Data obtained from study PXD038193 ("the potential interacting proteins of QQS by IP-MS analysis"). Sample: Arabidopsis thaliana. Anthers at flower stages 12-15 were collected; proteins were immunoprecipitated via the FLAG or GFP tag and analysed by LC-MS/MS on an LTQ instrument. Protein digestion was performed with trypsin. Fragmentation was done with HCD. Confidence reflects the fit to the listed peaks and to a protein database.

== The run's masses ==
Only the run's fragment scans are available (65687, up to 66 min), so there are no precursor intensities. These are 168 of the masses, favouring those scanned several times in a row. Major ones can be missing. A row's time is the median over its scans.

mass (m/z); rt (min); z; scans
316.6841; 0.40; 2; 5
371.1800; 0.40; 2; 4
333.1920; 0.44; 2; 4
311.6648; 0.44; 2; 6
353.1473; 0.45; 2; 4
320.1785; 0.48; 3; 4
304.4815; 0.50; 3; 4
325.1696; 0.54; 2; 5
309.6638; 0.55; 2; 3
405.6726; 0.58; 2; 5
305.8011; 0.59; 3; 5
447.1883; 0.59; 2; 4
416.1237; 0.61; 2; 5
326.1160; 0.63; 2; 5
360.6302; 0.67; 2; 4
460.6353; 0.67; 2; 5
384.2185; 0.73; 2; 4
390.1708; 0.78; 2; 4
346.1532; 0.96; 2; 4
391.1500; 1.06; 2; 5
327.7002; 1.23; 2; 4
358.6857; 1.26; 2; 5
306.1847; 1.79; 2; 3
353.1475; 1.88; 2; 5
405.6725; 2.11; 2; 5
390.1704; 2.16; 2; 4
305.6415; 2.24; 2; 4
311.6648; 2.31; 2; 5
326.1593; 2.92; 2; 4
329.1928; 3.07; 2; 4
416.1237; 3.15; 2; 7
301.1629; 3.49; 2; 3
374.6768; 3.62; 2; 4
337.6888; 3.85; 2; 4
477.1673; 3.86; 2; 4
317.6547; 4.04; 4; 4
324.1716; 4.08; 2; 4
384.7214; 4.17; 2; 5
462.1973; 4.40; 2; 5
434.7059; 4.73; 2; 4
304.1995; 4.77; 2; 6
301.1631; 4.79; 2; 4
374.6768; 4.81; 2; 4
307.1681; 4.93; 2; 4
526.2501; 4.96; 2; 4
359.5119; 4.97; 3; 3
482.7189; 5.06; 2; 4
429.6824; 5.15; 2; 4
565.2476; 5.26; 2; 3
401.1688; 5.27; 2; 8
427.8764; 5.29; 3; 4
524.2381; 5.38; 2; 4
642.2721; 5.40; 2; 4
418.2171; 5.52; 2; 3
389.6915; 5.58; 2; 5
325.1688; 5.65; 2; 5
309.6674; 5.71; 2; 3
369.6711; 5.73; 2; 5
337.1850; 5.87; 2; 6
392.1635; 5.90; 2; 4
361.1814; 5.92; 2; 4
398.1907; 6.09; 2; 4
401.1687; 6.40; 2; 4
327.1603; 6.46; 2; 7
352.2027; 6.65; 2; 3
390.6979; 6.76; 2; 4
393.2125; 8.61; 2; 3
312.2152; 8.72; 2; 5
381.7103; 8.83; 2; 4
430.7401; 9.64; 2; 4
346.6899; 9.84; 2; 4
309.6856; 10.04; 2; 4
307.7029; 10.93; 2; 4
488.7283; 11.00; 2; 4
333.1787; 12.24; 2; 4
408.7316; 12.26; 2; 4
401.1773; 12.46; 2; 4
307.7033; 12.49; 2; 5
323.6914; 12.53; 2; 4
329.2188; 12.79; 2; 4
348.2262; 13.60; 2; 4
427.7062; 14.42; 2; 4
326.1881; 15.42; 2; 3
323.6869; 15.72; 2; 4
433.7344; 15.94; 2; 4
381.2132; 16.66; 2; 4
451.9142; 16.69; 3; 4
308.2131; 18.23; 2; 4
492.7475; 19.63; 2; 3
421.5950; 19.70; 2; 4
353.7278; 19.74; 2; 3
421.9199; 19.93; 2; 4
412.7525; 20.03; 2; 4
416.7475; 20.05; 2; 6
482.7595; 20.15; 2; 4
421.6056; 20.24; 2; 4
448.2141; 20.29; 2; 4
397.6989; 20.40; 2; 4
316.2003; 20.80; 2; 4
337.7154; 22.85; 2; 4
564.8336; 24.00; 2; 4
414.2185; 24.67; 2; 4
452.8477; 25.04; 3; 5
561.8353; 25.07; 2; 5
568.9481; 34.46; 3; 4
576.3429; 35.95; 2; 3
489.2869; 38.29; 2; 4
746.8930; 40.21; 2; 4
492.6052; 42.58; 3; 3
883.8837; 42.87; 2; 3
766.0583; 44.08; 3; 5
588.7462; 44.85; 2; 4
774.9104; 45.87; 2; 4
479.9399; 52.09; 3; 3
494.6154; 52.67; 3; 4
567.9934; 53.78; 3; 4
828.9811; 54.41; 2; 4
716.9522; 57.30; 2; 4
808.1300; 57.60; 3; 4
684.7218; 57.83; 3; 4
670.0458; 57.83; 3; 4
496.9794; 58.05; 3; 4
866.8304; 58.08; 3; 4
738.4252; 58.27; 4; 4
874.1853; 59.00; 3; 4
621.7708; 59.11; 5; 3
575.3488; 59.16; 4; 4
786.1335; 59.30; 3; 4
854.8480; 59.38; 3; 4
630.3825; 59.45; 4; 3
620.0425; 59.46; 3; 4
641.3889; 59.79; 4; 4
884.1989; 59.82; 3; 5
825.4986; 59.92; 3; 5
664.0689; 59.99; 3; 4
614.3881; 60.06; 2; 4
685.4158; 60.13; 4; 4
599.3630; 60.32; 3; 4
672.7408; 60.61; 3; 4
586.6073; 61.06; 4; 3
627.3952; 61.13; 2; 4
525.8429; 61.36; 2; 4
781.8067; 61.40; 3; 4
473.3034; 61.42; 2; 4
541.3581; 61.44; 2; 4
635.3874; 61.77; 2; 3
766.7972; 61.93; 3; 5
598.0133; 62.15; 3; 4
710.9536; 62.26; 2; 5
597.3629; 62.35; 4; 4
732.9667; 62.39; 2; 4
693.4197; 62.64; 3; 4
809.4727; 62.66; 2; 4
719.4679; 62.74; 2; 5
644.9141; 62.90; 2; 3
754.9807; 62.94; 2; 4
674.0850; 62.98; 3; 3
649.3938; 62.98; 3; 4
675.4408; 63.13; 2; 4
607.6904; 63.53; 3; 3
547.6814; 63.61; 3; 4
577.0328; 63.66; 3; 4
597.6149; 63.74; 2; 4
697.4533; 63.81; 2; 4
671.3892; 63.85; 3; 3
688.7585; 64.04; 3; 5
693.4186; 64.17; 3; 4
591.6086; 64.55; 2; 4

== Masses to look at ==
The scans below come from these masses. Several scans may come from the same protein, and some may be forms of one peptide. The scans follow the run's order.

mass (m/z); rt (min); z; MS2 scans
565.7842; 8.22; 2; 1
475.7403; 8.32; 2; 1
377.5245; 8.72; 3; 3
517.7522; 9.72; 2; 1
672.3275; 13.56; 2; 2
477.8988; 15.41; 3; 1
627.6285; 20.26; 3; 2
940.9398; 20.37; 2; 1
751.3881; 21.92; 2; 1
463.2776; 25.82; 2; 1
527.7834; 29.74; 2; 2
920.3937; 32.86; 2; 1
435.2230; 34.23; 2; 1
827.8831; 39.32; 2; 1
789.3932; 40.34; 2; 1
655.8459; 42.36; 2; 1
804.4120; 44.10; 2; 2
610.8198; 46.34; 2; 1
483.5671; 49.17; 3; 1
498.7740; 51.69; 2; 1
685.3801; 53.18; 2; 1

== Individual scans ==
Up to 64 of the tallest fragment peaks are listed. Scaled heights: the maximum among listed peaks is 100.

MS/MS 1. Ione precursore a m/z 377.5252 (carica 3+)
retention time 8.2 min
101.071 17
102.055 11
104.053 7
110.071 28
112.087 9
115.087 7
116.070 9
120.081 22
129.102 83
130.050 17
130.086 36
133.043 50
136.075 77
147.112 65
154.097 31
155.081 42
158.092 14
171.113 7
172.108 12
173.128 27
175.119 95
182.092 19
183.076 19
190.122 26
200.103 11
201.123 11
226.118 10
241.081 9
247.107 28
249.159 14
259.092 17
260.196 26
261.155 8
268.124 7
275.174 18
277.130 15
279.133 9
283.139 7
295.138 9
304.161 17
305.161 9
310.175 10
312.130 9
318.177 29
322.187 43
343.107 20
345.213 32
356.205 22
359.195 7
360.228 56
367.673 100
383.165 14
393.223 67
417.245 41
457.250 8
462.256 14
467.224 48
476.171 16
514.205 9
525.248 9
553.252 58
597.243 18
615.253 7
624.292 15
Candidates, best first:
- SSHAMTVVGNK (99%)
Source protein: Thiohydroximate-O-sulfate sulfur/sulfate-lyase (nitrile-forming) NSP5 (NSP5, Q93XW5)
Peaks accounted for:
mz,ion
104.053,immonium M
110.071,immonium H
129.102,y1-H2O
130.086,y1-NH3
147.112,y1
261.155,y2
312.130,b3
318.177,y3
383.165,b4
417.245,y4
514.205,b5
597.243,b6-H2O
615.253,b6

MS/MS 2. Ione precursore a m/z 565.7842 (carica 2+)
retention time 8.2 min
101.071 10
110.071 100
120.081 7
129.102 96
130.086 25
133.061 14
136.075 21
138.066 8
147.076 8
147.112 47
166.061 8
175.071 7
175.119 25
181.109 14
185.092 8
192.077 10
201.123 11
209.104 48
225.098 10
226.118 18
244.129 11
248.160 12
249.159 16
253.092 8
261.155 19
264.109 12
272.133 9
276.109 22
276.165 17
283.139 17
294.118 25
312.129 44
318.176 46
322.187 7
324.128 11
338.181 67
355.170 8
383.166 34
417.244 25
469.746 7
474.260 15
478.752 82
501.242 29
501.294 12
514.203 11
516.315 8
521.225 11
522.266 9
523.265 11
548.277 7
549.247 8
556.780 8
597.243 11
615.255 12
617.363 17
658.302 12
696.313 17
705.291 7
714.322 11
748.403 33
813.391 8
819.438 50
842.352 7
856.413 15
The same neutral mass as scan 1, in a different charge state and at about the same time. The peaks in common include scan 1's b3, b4, b5, b6, y1, y2, y3 and y4.
Candidates, best first:
- SSHAMTVVGNK (99%)
Source protein: Thiohydroximate-O-sulfate sulfur/sulfate-lyase (nitrile-forming) NSP5 (NSP5, Q93XW5)
Peaks accounted for:
mz,ion
110.071,immonium H
129.102,y1-H2O
130.086,y1-NH3
147.076,a2
147.112,y1
175.071,b2
181.109,internal HA-CO
201.123,internal TV
209.104,internal HA
225.098,internal SH
244.129,y2-NH3
261.155,y2
294.118,b3-H2O
312.129,b3
318.176,y3
355.170,a4
383.166,b4
417.244,y4
469.746,y9-H2O^2
478.752,y9^2
514.203,b5
516.315,y5
522.266,y10^2
556.780,precursor-H2O^2
597.243,b6-H2O
615.255,b6
617.363,y6
696.313,b7-H2O
714.322,b7
748.403,y7
813.391,b8
819.438,y8

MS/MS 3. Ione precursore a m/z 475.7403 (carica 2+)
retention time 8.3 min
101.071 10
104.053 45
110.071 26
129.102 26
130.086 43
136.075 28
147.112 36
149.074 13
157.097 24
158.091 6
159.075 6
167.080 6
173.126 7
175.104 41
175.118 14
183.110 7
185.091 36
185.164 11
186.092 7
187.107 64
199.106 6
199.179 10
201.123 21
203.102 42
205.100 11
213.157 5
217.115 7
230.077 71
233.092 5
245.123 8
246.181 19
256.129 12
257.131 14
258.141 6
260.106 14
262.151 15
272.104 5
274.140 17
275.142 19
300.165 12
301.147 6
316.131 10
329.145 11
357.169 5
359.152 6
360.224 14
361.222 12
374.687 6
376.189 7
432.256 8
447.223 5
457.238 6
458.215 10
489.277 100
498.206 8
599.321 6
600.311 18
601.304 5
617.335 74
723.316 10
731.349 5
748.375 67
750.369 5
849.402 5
Candidates, best first:
- TTMQGAVSR (99%)
Source protein: Dihydrolipoyllysine-residue acetyltransferase component 5 of pyruvate dehydrogenase complex, chloroplastic (EMB3003, Q9C8P0)
Peaks accounted for:
mz,ion
101.071,immonium Q
104.053,immonium M
158.091,y1-NH3
175.104,a2
175.118,y1
185.091,b2-H2O
187.107,internal VS
203.102,b2
245.123,y2-NH3
260.106,internal MQ
262.151,y2
300.165,y6-H2O^2
316.131,b3-H2O
361.222,y3
432.256,y4
489.277,y5
599.321,y6-H2O
600.311,y6-NH3
617.335,y6
731.349,y7-NH3
748.375,y7

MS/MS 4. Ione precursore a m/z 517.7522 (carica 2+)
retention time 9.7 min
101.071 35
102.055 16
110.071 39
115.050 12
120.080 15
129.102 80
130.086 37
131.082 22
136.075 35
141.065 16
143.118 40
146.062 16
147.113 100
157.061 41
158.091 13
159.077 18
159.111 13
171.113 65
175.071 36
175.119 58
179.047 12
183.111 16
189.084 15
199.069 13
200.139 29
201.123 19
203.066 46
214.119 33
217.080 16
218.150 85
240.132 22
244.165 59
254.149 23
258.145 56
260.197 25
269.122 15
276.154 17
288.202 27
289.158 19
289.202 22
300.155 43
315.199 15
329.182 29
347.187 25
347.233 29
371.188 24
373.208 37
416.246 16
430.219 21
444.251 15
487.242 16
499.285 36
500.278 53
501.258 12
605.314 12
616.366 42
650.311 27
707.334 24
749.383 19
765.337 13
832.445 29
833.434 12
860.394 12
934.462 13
Candidates, best first:
- SDSESITAPK (99%)
Source protein: GDP-mannose 4,6 dehydratase 2 (MUR1, P93031)
Peaks accounted for:
mz,ion
102.055,immonium E
129.102,y1-H2O
130.086,y1-NH3
147.113,y1
175.071,a2
203.066,b2
244.165,y2
315.199,y3
373.208,y7^2
416.246,y4
616.366,y6
832.445,y8

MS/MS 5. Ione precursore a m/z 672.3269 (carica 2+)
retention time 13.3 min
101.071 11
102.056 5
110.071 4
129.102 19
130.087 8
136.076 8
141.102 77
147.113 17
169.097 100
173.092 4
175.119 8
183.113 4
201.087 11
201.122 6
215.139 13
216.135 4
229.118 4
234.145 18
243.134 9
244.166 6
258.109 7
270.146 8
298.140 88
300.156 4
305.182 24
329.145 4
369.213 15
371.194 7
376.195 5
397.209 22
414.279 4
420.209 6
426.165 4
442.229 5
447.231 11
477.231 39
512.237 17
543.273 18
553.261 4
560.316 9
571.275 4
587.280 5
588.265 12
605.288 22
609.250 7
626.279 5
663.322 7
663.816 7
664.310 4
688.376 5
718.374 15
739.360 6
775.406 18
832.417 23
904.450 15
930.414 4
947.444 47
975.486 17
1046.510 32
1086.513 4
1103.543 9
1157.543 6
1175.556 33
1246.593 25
Candidates, best first:
- PAEVDNLQGDASK (99%)
Source protein: GDP-mannose 4,6 dehydratase 2 (MUR1, P93031)
Peaks accounted for:
mz,ion
101.071,immonium Q
102.056,immonium E
129.102,y1-H2O
130.087,y1-NH3
141.102,a2
147.113,y1
169.097,b2
173.092,internal AE-CO
201.087,internal AE
201.122,internal EV-CO
216.135,y2-H2O
229.118,internal EV
234.145,y2
270.146,a3
298.140,b3
300.156,internal AEV
305.182,y3
329.145,internal VDN
369.213,a4
397.209,b4
420.209,y4
442.229,internal VDNL
477.231,y5
512.237,b5
587.280,y6-H2O
588.265,y6-NH3
605.288,y6
609.250,b6-NH3
626.279,b6
663.322,precursor-H2O^2
663.816,precursor-NH3^2
718.374,y7
739.360,b7
832.417,y8
930.414,y9-NH3
947.444,y9
1046.510,y10
1157.543,y11-H2O
1175.556,y11
1246.593,y12

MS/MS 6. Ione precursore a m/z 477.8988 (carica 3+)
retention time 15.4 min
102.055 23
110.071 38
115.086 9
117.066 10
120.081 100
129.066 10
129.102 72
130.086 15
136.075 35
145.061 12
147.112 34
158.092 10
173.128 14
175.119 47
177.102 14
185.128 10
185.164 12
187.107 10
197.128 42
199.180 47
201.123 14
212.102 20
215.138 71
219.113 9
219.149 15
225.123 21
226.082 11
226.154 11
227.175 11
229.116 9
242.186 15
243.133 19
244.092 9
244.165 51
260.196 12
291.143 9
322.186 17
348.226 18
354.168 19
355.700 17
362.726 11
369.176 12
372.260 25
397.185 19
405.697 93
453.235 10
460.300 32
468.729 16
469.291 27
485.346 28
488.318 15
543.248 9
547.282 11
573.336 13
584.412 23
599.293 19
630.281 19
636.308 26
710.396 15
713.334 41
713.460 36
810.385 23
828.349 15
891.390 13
Candidates, best first:
- LIENAGGFSSDGHK (80%)
Source protein: Sedoheptulose-1,7-bisphosphatase, chloroplastic (At3g55800, P46283), if the peptide is right
Peaks accounted for:
mz,ion
102.055,immonium E
110.071,immonium H
120.081,immonium F
129.102,y1-H2O
130.086,y1-NH3
147.112,y1
199.180,a2
227.175,b2
453.235,b4-NH3
543.248,y5
630.281,y6
891.390,y9

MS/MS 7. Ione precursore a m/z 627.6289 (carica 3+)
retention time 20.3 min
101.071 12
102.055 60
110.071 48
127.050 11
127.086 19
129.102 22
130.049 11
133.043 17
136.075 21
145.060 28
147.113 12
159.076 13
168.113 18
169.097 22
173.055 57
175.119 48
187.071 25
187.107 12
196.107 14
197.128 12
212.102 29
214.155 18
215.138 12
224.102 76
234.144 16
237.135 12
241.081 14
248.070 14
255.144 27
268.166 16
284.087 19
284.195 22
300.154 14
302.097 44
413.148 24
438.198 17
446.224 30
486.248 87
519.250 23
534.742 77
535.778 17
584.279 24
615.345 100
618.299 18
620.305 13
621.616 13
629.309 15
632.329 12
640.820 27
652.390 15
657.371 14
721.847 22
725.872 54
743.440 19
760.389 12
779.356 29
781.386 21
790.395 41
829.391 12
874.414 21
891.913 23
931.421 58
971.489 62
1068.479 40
Candidates, best first:
- DGEEGLLVHGGNSPTNER (99%)
Source protein: Thiohydroximate-O-sulfate sulfur/sulfate-lyase (nitrile-forming) NSP5 (NSP5, Q93XW5)
Peaks accounted for:
mz,ion
102.055,immonium E
110.071,immonium H
145.060,a2
173.055,b2
175.119,y1
284.087,b3-H2O
284.195,internal GLL
300.154,internal EGL
302.097,b3
519.250,y4
534.742,y10^2
584.279,y11^2
640.820,y12^2
725.872,y14^2
781.386,y15-H2O^2
790.395,y15^2
931.421,y9
1068.479,y10

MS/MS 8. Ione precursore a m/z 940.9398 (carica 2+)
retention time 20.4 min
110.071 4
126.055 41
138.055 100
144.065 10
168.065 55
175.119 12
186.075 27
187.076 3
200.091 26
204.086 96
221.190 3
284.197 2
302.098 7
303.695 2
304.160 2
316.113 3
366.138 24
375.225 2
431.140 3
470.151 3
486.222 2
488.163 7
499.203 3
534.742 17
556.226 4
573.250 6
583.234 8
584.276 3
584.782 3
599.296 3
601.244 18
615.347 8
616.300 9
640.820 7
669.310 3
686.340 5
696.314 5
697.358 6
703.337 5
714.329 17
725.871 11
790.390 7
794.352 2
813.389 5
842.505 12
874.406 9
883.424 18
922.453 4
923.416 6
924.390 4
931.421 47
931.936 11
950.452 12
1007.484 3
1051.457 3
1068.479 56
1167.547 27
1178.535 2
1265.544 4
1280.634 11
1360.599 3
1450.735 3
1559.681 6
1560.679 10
The same neutral mass as scan 7, in a different charge state and at about the same time. Recurring here: that scan's y1, y9, y10, y10^2, y11^2, y12^2, y14^2 and y15^2.
Candidates, best first:
- DGEEGLLVHGGNSPTNER (99%)
Source protein: Thiohydroximate-O-sulfate sulfur/sulfate-lyase (nitrile-forming) NSP5 (NSP5, Q93XW5)
Peaks accounted for:
mz,ion
110.071,immonium H
175.119,y1
284.197,internal GLL
302.098,b3
304.160,y2
316.113,internal GEE
431.140,b4
470.151,b5-H2O
488.163,b5
534.742,y10^2
573.250,a6
583.234,b6-H2O
584.276,y11^2
584.782,y11^2 iso1
601.244,b6
616.300,y5
640.820,y12^2
696.314,b7-H2O
697.358,y13^2
703.337,y6
714.329,b7
725.871,y14^2
790.390,y15^2
813.389,b8
874.406,y8
883.424,y17^2
931.421,y9
931.936,precursor-H2O^2
950.452,b9
1007.484,b10
1051.457,y10-NH3
1068.479,y10
1167.547,y11
1178.535,b12
1280.634,y12
1450.735,y14
1560.679,b16-NH3

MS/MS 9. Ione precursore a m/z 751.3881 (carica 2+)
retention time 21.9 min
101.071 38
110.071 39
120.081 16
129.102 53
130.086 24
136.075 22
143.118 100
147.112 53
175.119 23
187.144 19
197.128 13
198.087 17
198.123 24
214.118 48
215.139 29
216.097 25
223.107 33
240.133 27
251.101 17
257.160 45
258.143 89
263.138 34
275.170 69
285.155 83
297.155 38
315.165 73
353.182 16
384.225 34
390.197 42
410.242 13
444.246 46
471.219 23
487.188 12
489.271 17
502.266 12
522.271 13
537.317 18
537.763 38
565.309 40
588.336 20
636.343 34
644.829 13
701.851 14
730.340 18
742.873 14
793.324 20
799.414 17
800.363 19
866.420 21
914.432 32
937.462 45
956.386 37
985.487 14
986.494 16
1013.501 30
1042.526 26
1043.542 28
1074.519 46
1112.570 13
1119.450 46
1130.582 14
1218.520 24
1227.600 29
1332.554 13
Candidates, best first:
- VNTLHAYDVVDQK (99%)
Source protein: Thiohydroximate-O-sulfate sulfur/sulfate-lyase (nitrile-forming) NSP5 (NSP5, Q93XW5)
Peaks accounted for:
mz,ion
101.071,immonium Q
110.071,immonium H
129.102,y1-H2O
130.086,y1-NH3
136.075,immonium Y
147.112,y1
187.144,internal TL-CO
197.128,internal TL-H2O
198.087,internal NT-H2O
214.118,b2
215.139,internal TL
216.097,internal NT
257.160,y2-H2O
258.143,y2-NH3
275.170,y2
297.155,b3-H2O
315.165,b3
390.197,y3
410.242,b4-H2O
537.763,y9^2
565.309,b5
588.336,y5
636.343,b6
644.829,y11^2
701.851,y12^2
742.873,precursor-NH3^2
799.414,b7
866.420,y7
914.432,b8
937.462,y8
1013.501,b9
1074.519,y9
1112.570,b10
1227.600,b11

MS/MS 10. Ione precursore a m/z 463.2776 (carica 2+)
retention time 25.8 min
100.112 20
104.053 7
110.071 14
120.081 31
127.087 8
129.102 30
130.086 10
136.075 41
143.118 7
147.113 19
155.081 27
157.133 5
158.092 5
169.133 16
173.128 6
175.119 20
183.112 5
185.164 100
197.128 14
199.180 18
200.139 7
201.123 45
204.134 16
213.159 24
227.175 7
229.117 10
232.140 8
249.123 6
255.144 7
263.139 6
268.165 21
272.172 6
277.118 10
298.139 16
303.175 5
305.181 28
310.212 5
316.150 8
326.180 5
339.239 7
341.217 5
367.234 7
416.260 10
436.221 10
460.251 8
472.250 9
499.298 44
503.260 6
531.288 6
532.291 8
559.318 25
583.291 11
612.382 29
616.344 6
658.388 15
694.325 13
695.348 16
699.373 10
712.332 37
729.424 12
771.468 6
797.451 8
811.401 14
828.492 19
Candidates, best first:
- PGLVVVEGR (99%)
Source protein: Thiohydroximate-O-sulfate sulfur/sulfate-lyase (nitrile-forming) NSP5 (NSP5, Q93XW5)
Peaks accounted for:
mz,ion
127.087,a2
155.081,b2
158.092,y1-NH3
175.119,y1
232.140,y2
268.165,b3
339.239,a4
367.234,b4
460.251,y4
559.318,y5
658.388,y6
771.468,y7
828.492,y8

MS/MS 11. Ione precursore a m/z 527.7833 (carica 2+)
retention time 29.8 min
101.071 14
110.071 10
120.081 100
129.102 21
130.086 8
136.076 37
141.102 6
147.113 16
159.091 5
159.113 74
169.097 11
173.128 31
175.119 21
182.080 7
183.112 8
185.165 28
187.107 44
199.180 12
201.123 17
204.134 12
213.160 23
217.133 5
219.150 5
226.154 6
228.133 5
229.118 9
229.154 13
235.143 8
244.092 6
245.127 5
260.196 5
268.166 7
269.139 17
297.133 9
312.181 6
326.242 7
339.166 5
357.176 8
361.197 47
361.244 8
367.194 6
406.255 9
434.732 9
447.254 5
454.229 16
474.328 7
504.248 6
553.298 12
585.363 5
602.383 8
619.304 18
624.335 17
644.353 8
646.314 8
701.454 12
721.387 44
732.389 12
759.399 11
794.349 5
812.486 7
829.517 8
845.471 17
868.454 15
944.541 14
Candidates, best first:
- SVFPAVSYGK (99%)
Source protein: Thiohydroximate-O-sulfate sulfur/sulfate-lyase (nitrile-forming) NSP5 (NSP5, Q93XW5)
Peaks accounted for:
mz,ion
120.081,immonium F
129.102,y1-H2O
130.086,y1-NH3
136.076,immonium Y
147.113,y1
159.113,a2
169.097,b2-H2O
187.107,b2
204.134,y2
217.133,internal FP-CO
245.127,internal FP
268.166,internal PAV
361.197,y7^2
367.194,y3
434.732,y8^2
454.229,y4
553.298,y5
624.335,y6
721.387,y7
868.454,y8

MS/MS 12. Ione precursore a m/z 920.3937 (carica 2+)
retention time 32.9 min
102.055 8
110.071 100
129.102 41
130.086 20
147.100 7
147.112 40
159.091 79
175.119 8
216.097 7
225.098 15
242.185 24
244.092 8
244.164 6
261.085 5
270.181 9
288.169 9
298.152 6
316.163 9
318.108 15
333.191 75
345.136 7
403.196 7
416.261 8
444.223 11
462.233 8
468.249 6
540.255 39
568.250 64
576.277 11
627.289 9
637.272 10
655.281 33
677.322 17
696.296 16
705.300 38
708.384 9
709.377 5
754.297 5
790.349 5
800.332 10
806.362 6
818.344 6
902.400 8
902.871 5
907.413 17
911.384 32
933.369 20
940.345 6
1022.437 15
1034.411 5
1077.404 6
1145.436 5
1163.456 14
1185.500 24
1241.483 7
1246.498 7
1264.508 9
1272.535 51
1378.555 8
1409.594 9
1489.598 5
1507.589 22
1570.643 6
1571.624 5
Candidates, best first:
- YN(-nh3)GLHSYDTETNEWK (75%)
Source protein: Thiohydroximate-O-sulfate sulfur/sulfate-lyase (nitrile-forming) NSP5 (NSP5, Q93XW5), if the peptide is right
Peaks accounted for:
mz,ion
102.055,immonium E
110.071,immonium H
129.102,y1-H2O
130.086,y1-NH3
147.112,y1
159.091,immonium W
216.097,internal TN
225.098,internal HS
244.092,internal NE
261.085,b2
316.163,y2-NH3
318.108,b3
333.191,y2
444.223,y3-H2O
462.233,y3
540.255,a5
568.250,b5
576.277,y4
627.289,a6
637.272,b6-H2O
655.281,b6
677.322,y5
696.296,y11-H2O^2
705.300,y11^2
754.297,b13^2
790.349,y13^2
800.332,b7-H2O
806.362,y6
818.344,b7
907.413,y7
911.384,precursor-H2O^2
933.369,b8
1022.437,y8
1034.411,b9
1163.456,b10
1185.500,y9
1246.498,b11-H2O
1264.508,b11
1272.535,y10
1378.555,b12
1409.594,y11
1507.589,b13

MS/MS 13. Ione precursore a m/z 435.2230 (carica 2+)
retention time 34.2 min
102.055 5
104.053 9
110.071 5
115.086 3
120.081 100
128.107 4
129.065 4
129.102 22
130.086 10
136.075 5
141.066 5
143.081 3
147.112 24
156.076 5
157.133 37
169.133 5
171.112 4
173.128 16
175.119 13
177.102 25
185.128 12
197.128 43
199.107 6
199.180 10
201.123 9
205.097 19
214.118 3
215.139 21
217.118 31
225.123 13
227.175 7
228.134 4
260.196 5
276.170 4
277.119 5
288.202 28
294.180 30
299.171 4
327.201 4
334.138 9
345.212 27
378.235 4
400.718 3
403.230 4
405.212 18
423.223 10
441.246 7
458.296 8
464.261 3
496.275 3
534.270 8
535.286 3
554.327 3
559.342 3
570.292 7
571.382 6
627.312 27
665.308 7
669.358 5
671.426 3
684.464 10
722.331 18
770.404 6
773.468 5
Candidates, best first:
- ELGFEFK (99%)
Source protein: Epimerase family protein SDR39U1 homolog, chloroplastic (GC1, Q9SJU9)
Peaks accounted for:
mz,ion
102.055,a1
120.081,immonium F
129.102,y1-H2O
130.086,y1-NH3
147.112,y1
215.139,a2
225.123,b2-H2O
276.170,y2-H2O
294.180,y2
334.138,internal GFE
405.212,y3-H2O
423.223,y3
570.292,y4
627.312,y5
Probable co-eluting peptide: FGMMDLR [z=2] - y1 175.119, b2 205.097, y2 288.202, y3 403.230, y4 534.270, y5 665.308, y6 722.331

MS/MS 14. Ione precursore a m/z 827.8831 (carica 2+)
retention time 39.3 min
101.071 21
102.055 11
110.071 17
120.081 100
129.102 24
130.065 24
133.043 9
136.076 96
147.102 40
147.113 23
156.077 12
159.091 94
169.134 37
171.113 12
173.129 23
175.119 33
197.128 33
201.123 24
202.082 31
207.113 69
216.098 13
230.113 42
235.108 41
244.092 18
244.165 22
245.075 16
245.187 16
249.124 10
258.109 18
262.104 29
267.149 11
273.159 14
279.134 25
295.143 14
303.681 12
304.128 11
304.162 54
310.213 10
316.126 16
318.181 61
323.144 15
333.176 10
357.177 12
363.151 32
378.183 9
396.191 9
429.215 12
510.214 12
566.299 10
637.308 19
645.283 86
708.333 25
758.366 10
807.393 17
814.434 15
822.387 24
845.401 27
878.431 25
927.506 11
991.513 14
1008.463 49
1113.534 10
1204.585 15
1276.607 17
Candidates, best first:
- SFGDEQLAVDM(ox)LADK (85%)
Source protein: Sedoheptulose-1,7-bisphosphatase, chloroplastic (At3g55800, P46283)
Peaks accounted for:
mz,ion
101.071,immonium Q
102.055,immonium E
120.081,immonium F
129.102,y1-H2O
147.113,y1
207.113,a2
235.108,b2
333.176,y3
708.333,y6
807.393,y7
814.434,y8-CH4SO
878.431,y8
991.513,y9

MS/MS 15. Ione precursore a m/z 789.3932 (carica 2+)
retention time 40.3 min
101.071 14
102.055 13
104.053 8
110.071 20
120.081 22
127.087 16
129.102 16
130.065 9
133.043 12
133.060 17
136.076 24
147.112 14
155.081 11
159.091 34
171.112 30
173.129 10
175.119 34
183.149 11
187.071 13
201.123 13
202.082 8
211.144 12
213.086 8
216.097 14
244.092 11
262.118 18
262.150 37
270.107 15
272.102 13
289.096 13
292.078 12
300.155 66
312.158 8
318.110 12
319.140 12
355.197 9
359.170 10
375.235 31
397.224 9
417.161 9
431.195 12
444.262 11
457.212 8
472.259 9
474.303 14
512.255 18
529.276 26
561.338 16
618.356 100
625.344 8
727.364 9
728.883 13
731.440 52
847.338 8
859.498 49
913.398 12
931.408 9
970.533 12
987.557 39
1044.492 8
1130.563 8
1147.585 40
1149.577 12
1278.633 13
Candidates, best first:
- LGEMC(cam)QQLGSVLSR (99%)
Source protein: Epimerase family protein SDR39U1 homolog, chloroplastic (GC1, Q9SJU9)
Peaks accounted for:
mz,ion
101.071,immonium Q
102.055,immonium E
104.053,immonium M
133.043,immonium C(cam)
171.112,b2
173.129,internal LS-CO
175.119,y1
187.071,internal GE
201.123,internal LS
262.150,y2
289.096,internal C(cam)Q
292.078,internal MC(cam)
300.155,b3
318.110,internal GEM
375.235,y3
431.195,b4
474.303,y4
561.338,y5
618.356,y6
731.440,y7
847.338,b7
859.498,y8
970.533,y9-NH3
987.557,y9
1130.563,y10-NH3
1147.585,y10
1278.633,y11

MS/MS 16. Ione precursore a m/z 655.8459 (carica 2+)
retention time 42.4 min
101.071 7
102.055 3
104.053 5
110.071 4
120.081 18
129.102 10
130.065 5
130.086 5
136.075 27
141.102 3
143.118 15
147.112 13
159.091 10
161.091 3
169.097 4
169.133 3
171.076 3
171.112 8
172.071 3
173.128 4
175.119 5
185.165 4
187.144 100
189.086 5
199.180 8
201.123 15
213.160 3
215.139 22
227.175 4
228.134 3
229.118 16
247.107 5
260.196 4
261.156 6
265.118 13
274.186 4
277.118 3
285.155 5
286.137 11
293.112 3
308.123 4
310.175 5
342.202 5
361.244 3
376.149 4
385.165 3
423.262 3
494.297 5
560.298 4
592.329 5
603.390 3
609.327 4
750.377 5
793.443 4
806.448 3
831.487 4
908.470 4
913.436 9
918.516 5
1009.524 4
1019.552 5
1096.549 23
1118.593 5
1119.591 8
Candidates, best first:
- TISTDALDALYK (99%)
Source protein: Dihydrolipoyllysine-residue acetyltransferase component 5 of pyruvate dehydrogenase complex, chloroplastic (EMB3003, Q9C8P0)
Peaks accounted for:
mz,ion
129.102,y1-H2O
130.086,y1-NH3
136.075,immonium Y
147.112,y1
161.091,internal ST-CO
171.076,internal ST-H2O
173.128,internal IS-CO
187.144,a2
189.086,internal ST
201.123,internal IS
215.139,b2
229.118,internal LD
310.175,y2
423.262,y3
494.297,y4
609.327,y5
793.443,y7
908.470,y8
1009.524,y9
1096.549,y10

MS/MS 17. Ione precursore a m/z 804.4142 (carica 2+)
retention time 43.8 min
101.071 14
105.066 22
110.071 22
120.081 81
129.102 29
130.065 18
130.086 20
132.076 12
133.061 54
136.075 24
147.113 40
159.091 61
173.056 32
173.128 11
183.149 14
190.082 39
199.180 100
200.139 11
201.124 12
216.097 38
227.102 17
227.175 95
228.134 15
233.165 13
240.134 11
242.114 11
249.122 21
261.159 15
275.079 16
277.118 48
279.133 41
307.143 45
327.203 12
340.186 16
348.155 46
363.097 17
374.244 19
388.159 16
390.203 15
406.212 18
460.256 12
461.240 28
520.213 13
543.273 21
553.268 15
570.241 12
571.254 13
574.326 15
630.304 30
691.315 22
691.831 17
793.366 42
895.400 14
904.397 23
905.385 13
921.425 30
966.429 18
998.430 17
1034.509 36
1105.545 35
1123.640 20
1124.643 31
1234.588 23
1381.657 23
Candidates, best first:
- LLFEALQYSHVC(cam)K (99%)
Source protein: Sedoheptulose-1,7-bisphosphatase, chloroplastic (At3g55800, P46283)
Peaks accounted for:
mz,ion
101.071,immonium Q
110.071,immonium H
120.081,immonium F
129.102,y1-H2O
130.086,y1-NH3
136.075,immonium Y
147.113,y1
199.180,a2
227.175,b2
233.165,internal LF-CO
249.122,internal FE-CO
261.159,internal LF
277.118,internal FE
307.143,y2
348.155,internal FEA
374.244,b3
388.159,internal YSH
390.203,internal LFE
406.212,y3
461.240,internal LFEA
543.273,y4
574.326,b5
630.304,y5
793.366,y6
904.397,y7-NH3
921.425,y7
1034.509,y8
1105.545,y9
1234.588,y10
1381.657,y11

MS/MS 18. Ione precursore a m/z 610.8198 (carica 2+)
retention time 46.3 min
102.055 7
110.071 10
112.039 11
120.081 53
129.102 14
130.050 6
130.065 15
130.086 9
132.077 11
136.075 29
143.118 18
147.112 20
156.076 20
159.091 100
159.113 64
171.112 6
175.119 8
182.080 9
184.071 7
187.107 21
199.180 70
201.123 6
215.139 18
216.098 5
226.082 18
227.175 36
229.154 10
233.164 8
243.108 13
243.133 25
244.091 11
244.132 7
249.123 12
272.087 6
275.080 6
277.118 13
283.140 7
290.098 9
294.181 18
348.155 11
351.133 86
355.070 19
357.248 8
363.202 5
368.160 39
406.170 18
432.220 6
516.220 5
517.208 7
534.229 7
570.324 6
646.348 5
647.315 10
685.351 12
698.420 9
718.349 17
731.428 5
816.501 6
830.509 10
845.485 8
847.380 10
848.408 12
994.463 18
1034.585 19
Against scan 17, the neutral mass is about 387.19 Da lighter. Shared peaks include scan 17's b2. Moved by the same mass: scan 17's y5 to 243.108 (y2 here), y6 to 406.170 (y3 here), y7 to 534.229 (y4 here), y8 to 647.315 (y5 here), y9 to 718.349 (y6 here).
Candidates, best first:
- LLFEALQYSH (99%)
Source protein: Sedoheptulose-1,7-bisphosphatase, chloroplastic (At3g55800, P46283)
Peaks accounted for:
mz,ion
102.055,immonium E
110.071,immonium H
120.081,immonium F
136.075,immonium Y
156.076,y1
199.180,a2
227.175,b2
243.108,y2
348.155,internal FEA
406.170,y3
516.220,y4-H2O
517.208,y4-NH3
534.229,y4
647.315,y5
718.349,y6
994.463,y8

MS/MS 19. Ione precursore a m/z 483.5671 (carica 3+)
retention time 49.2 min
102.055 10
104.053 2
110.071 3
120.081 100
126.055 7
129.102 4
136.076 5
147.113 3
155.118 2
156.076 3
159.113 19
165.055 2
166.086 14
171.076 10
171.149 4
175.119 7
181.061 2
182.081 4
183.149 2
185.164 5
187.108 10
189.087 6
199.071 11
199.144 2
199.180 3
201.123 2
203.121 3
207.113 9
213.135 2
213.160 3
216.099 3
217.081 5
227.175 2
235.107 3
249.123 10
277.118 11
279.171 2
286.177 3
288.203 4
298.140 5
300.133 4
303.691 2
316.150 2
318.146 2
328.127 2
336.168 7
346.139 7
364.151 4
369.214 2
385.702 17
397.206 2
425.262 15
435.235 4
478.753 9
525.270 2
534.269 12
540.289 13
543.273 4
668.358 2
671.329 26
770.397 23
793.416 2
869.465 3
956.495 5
Candidates, best first:
- ESFESVVMDHLR (99%)
Source protein: Geranylgeranyl transferase type-2 subunit beta 1 (RGTB1, Q84J75) (or a close relative)
Peaks accounted for:
mz,ion
102.055,a1
104.053,immonium M
110.071,immonium H
120.081,immonium F
159.113,internal SV-CO
171.149,internal VV-CO
175.119,y1
187.108,internal SV
189.087,a2
199.071,b2-H2O
199.144,internal VV
207.113,internal SF-CO
213.135,y3^2
217.081,b2
235.107,internal SF
249.123,internal FE-CO
277.118,internal FE
286.177,internal SVV
288.203,y2
298.140,internal ESV-H2O
316.150,internal ESV
336.168,y5^2
346.139,b3-H2O
364.151,b3
385.702,y6^2
425.262,y3
435.235,y7^2
478.753,y8^2
534.269,y9-H2O^2
540.289,y4
543.273,y9^2
671.329,y5
770.397,y6
869.465,y7
956.495,y8

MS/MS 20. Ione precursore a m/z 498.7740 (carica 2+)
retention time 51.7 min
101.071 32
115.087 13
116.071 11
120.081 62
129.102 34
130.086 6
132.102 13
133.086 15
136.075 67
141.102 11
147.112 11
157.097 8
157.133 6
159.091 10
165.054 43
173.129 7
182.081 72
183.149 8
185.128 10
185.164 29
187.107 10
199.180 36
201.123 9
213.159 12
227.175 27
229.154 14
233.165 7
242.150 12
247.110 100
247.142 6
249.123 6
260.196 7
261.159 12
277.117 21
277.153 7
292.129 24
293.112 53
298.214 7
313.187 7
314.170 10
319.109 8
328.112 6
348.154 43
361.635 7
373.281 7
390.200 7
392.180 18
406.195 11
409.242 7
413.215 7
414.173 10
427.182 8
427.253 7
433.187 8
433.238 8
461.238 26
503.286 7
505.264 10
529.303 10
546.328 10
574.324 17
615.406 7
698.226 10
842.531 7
Relative to scan 17, this peptide measures about 611.28 Da lighter. The peaks in common include scan 17's b2 and b5. Shifted by that mass: that scan's y6 to 182.081 (y1 here).
Candidates, best first:
- LLFEALQY (95%)
Source protein: Sedoheptulose-1,7-bisphosphatase, chloroplastic (At3g55800, P46283)
Peaks accounted for:
mz,ion
101.071,immonium Q
120.081,immonium F
136.075,immonium Y
182.081,y1
199.180,a2
227.175,b2
292.129,y2-H2O
293.112,y2-NH3
313.187,internal ALQ
314.170,internal EAL
348.154,internal FEA
390.200,internal LFE
406.195,y3-NH3
461.238,internal LFEA
503.286,b4
546.328,a5
574.324,b5

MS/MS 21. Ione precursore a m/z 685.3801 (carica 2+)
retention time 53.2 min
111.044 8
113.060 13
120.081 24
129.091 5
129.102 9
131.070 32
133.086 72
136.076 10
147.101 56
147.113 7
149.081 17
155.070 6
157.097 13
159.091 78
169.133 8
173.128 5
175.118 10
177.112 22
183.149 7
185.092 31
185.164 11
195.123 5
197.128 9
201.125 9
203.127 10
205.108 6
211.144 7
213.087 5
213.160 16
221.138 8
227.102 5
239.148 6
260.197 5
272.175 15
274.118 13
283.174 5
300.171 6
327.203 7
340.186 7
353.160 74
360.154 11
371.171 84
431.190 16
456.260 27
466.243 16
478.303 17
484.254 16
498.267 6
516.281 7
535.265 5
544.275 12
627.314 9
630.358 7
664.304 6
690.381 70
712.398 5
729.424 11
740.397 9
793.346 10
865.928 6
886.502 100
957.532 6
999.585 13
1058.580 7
Candidates, best first:
- PSWLPVPDFALK (99%)
Source protein: Epimerase family protein SDR39U1 homolog, chloroplastic (GC1, Q9SJU9)
Peaks accounted for:
mz,ion
120.081,immonium F
129.102,y1-H2O
147.113,y1
157.097,a2
159.091,immonium W
169.133,internal PV-CO
183.149,internal LP-CO
185.092,b2
197.128,internal PV
211.144,internal LP
213.087,internal PD
260.197,y2
272.175,internal WL-CO
274.118,internal SW
300.171,internal WL
353.160,b3-H2O
360.154,internal PDF
371.171,b3
431.190,internal PDFA
456.260,a4
466.243,b4-H2O
478.303,y4
484.254,b4
544.275,internal PDFAL
627.314,internal PVPDFA
690.381,y6
886.502,y8
999.585,y9

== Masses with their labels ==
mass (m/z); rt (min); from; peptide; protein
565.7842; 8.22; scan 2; SSHAMTVVGNK; NSP5
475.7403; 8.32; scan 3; TTMQGAVSR; EMB3003
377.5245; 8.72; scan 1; SSHAMTVVGNK; NSP5
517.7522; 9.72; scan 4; SDSESITAPK; MUR1
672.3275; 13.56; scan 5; PAEVDNLQGDASK; MUR1
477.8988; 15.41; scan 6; LIENAGGFSSDGHK (uncertain); At3g55800, if the peptide is right
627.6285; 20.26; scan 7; DGEEGLLVHGGNSPTNER; NSP5
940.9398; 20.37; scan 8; DGEEGLLVHGGNSPTNER; NSP5
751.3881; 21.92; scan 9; VNTLHAYDVVDQK; NSP5
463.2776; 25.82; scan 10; PGLVVVEGR; NSP5
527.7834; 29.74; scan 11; SVFPAVSYGK; NSP5
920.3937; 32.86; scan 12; YN(-nh3)GLHSYDTETNEWK (uncertain); NSP5, if the peptide is right
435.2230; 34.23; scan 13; ELGFEFK; GC1
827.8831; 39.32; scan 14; SFGDEQLAVDM(ox)LADK; At3g55800
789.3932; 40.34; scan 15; LGEMC(cam)QQLGSVLSR; GC1
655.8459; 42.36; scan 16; TISTDALDALYK; EMB3003
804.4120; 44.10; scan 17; LLFEALQYSHVC(cam)K; At3g55800
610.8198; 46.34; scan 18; LLFEALQYSH; At3g55800
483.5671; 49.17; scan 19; ESFESVVMDHLR; RGTB1 (or a close relative)
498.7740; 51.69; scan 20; LLFEALQY; At3g55800
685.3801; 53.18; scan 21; PSWLPVPDFALK; GC1

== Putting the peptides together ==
- Scans 1, 2, 7, 8, 9, 10 and 11: 5 peptides of Thiohydroximate-O-sulfate sulfur/sulfate-lyase (nitrile-forming) NSP5 (NSP5, Q93XW5). These scans cover residues 22-32, 147-159, 176-184, 223-232 and 294-311 of its 326 residues. Scan 12 may belong here too.
- Scans 3 and 16: 2 peptides of Dihydrolipoyllysine-residue acetyltransferase component 5 of pyruvate dehydrogenase complex, chloroplastic (EMB3003, Q9C8P0). These scans cover residues 250-258 and 274-285 of its 465 residues.
- Scans 4 and 5: 2 peptides of GDP-mannose 4,6 dehydratase 2 (MUR1, P93031). These scans cover residues 10-19 and 315-327 of its 373 residues.
- Scans 13, 15 and 21: 3 peptides of Epimerase family protein SDR39U1 homolog, chloroplastic (GC1, Q9SJU9). These scans cover residues 280-305 and 328-334 of its 347 residues.
- Scans 14, 17, 18 and 20: 4 peptides of Sedoheptulose-1,7-bisphosphatase, chloroplastic (At3g55800, P46283). These scans cover residues 124-151 of its 393 residues. Scan 6 may belong here too.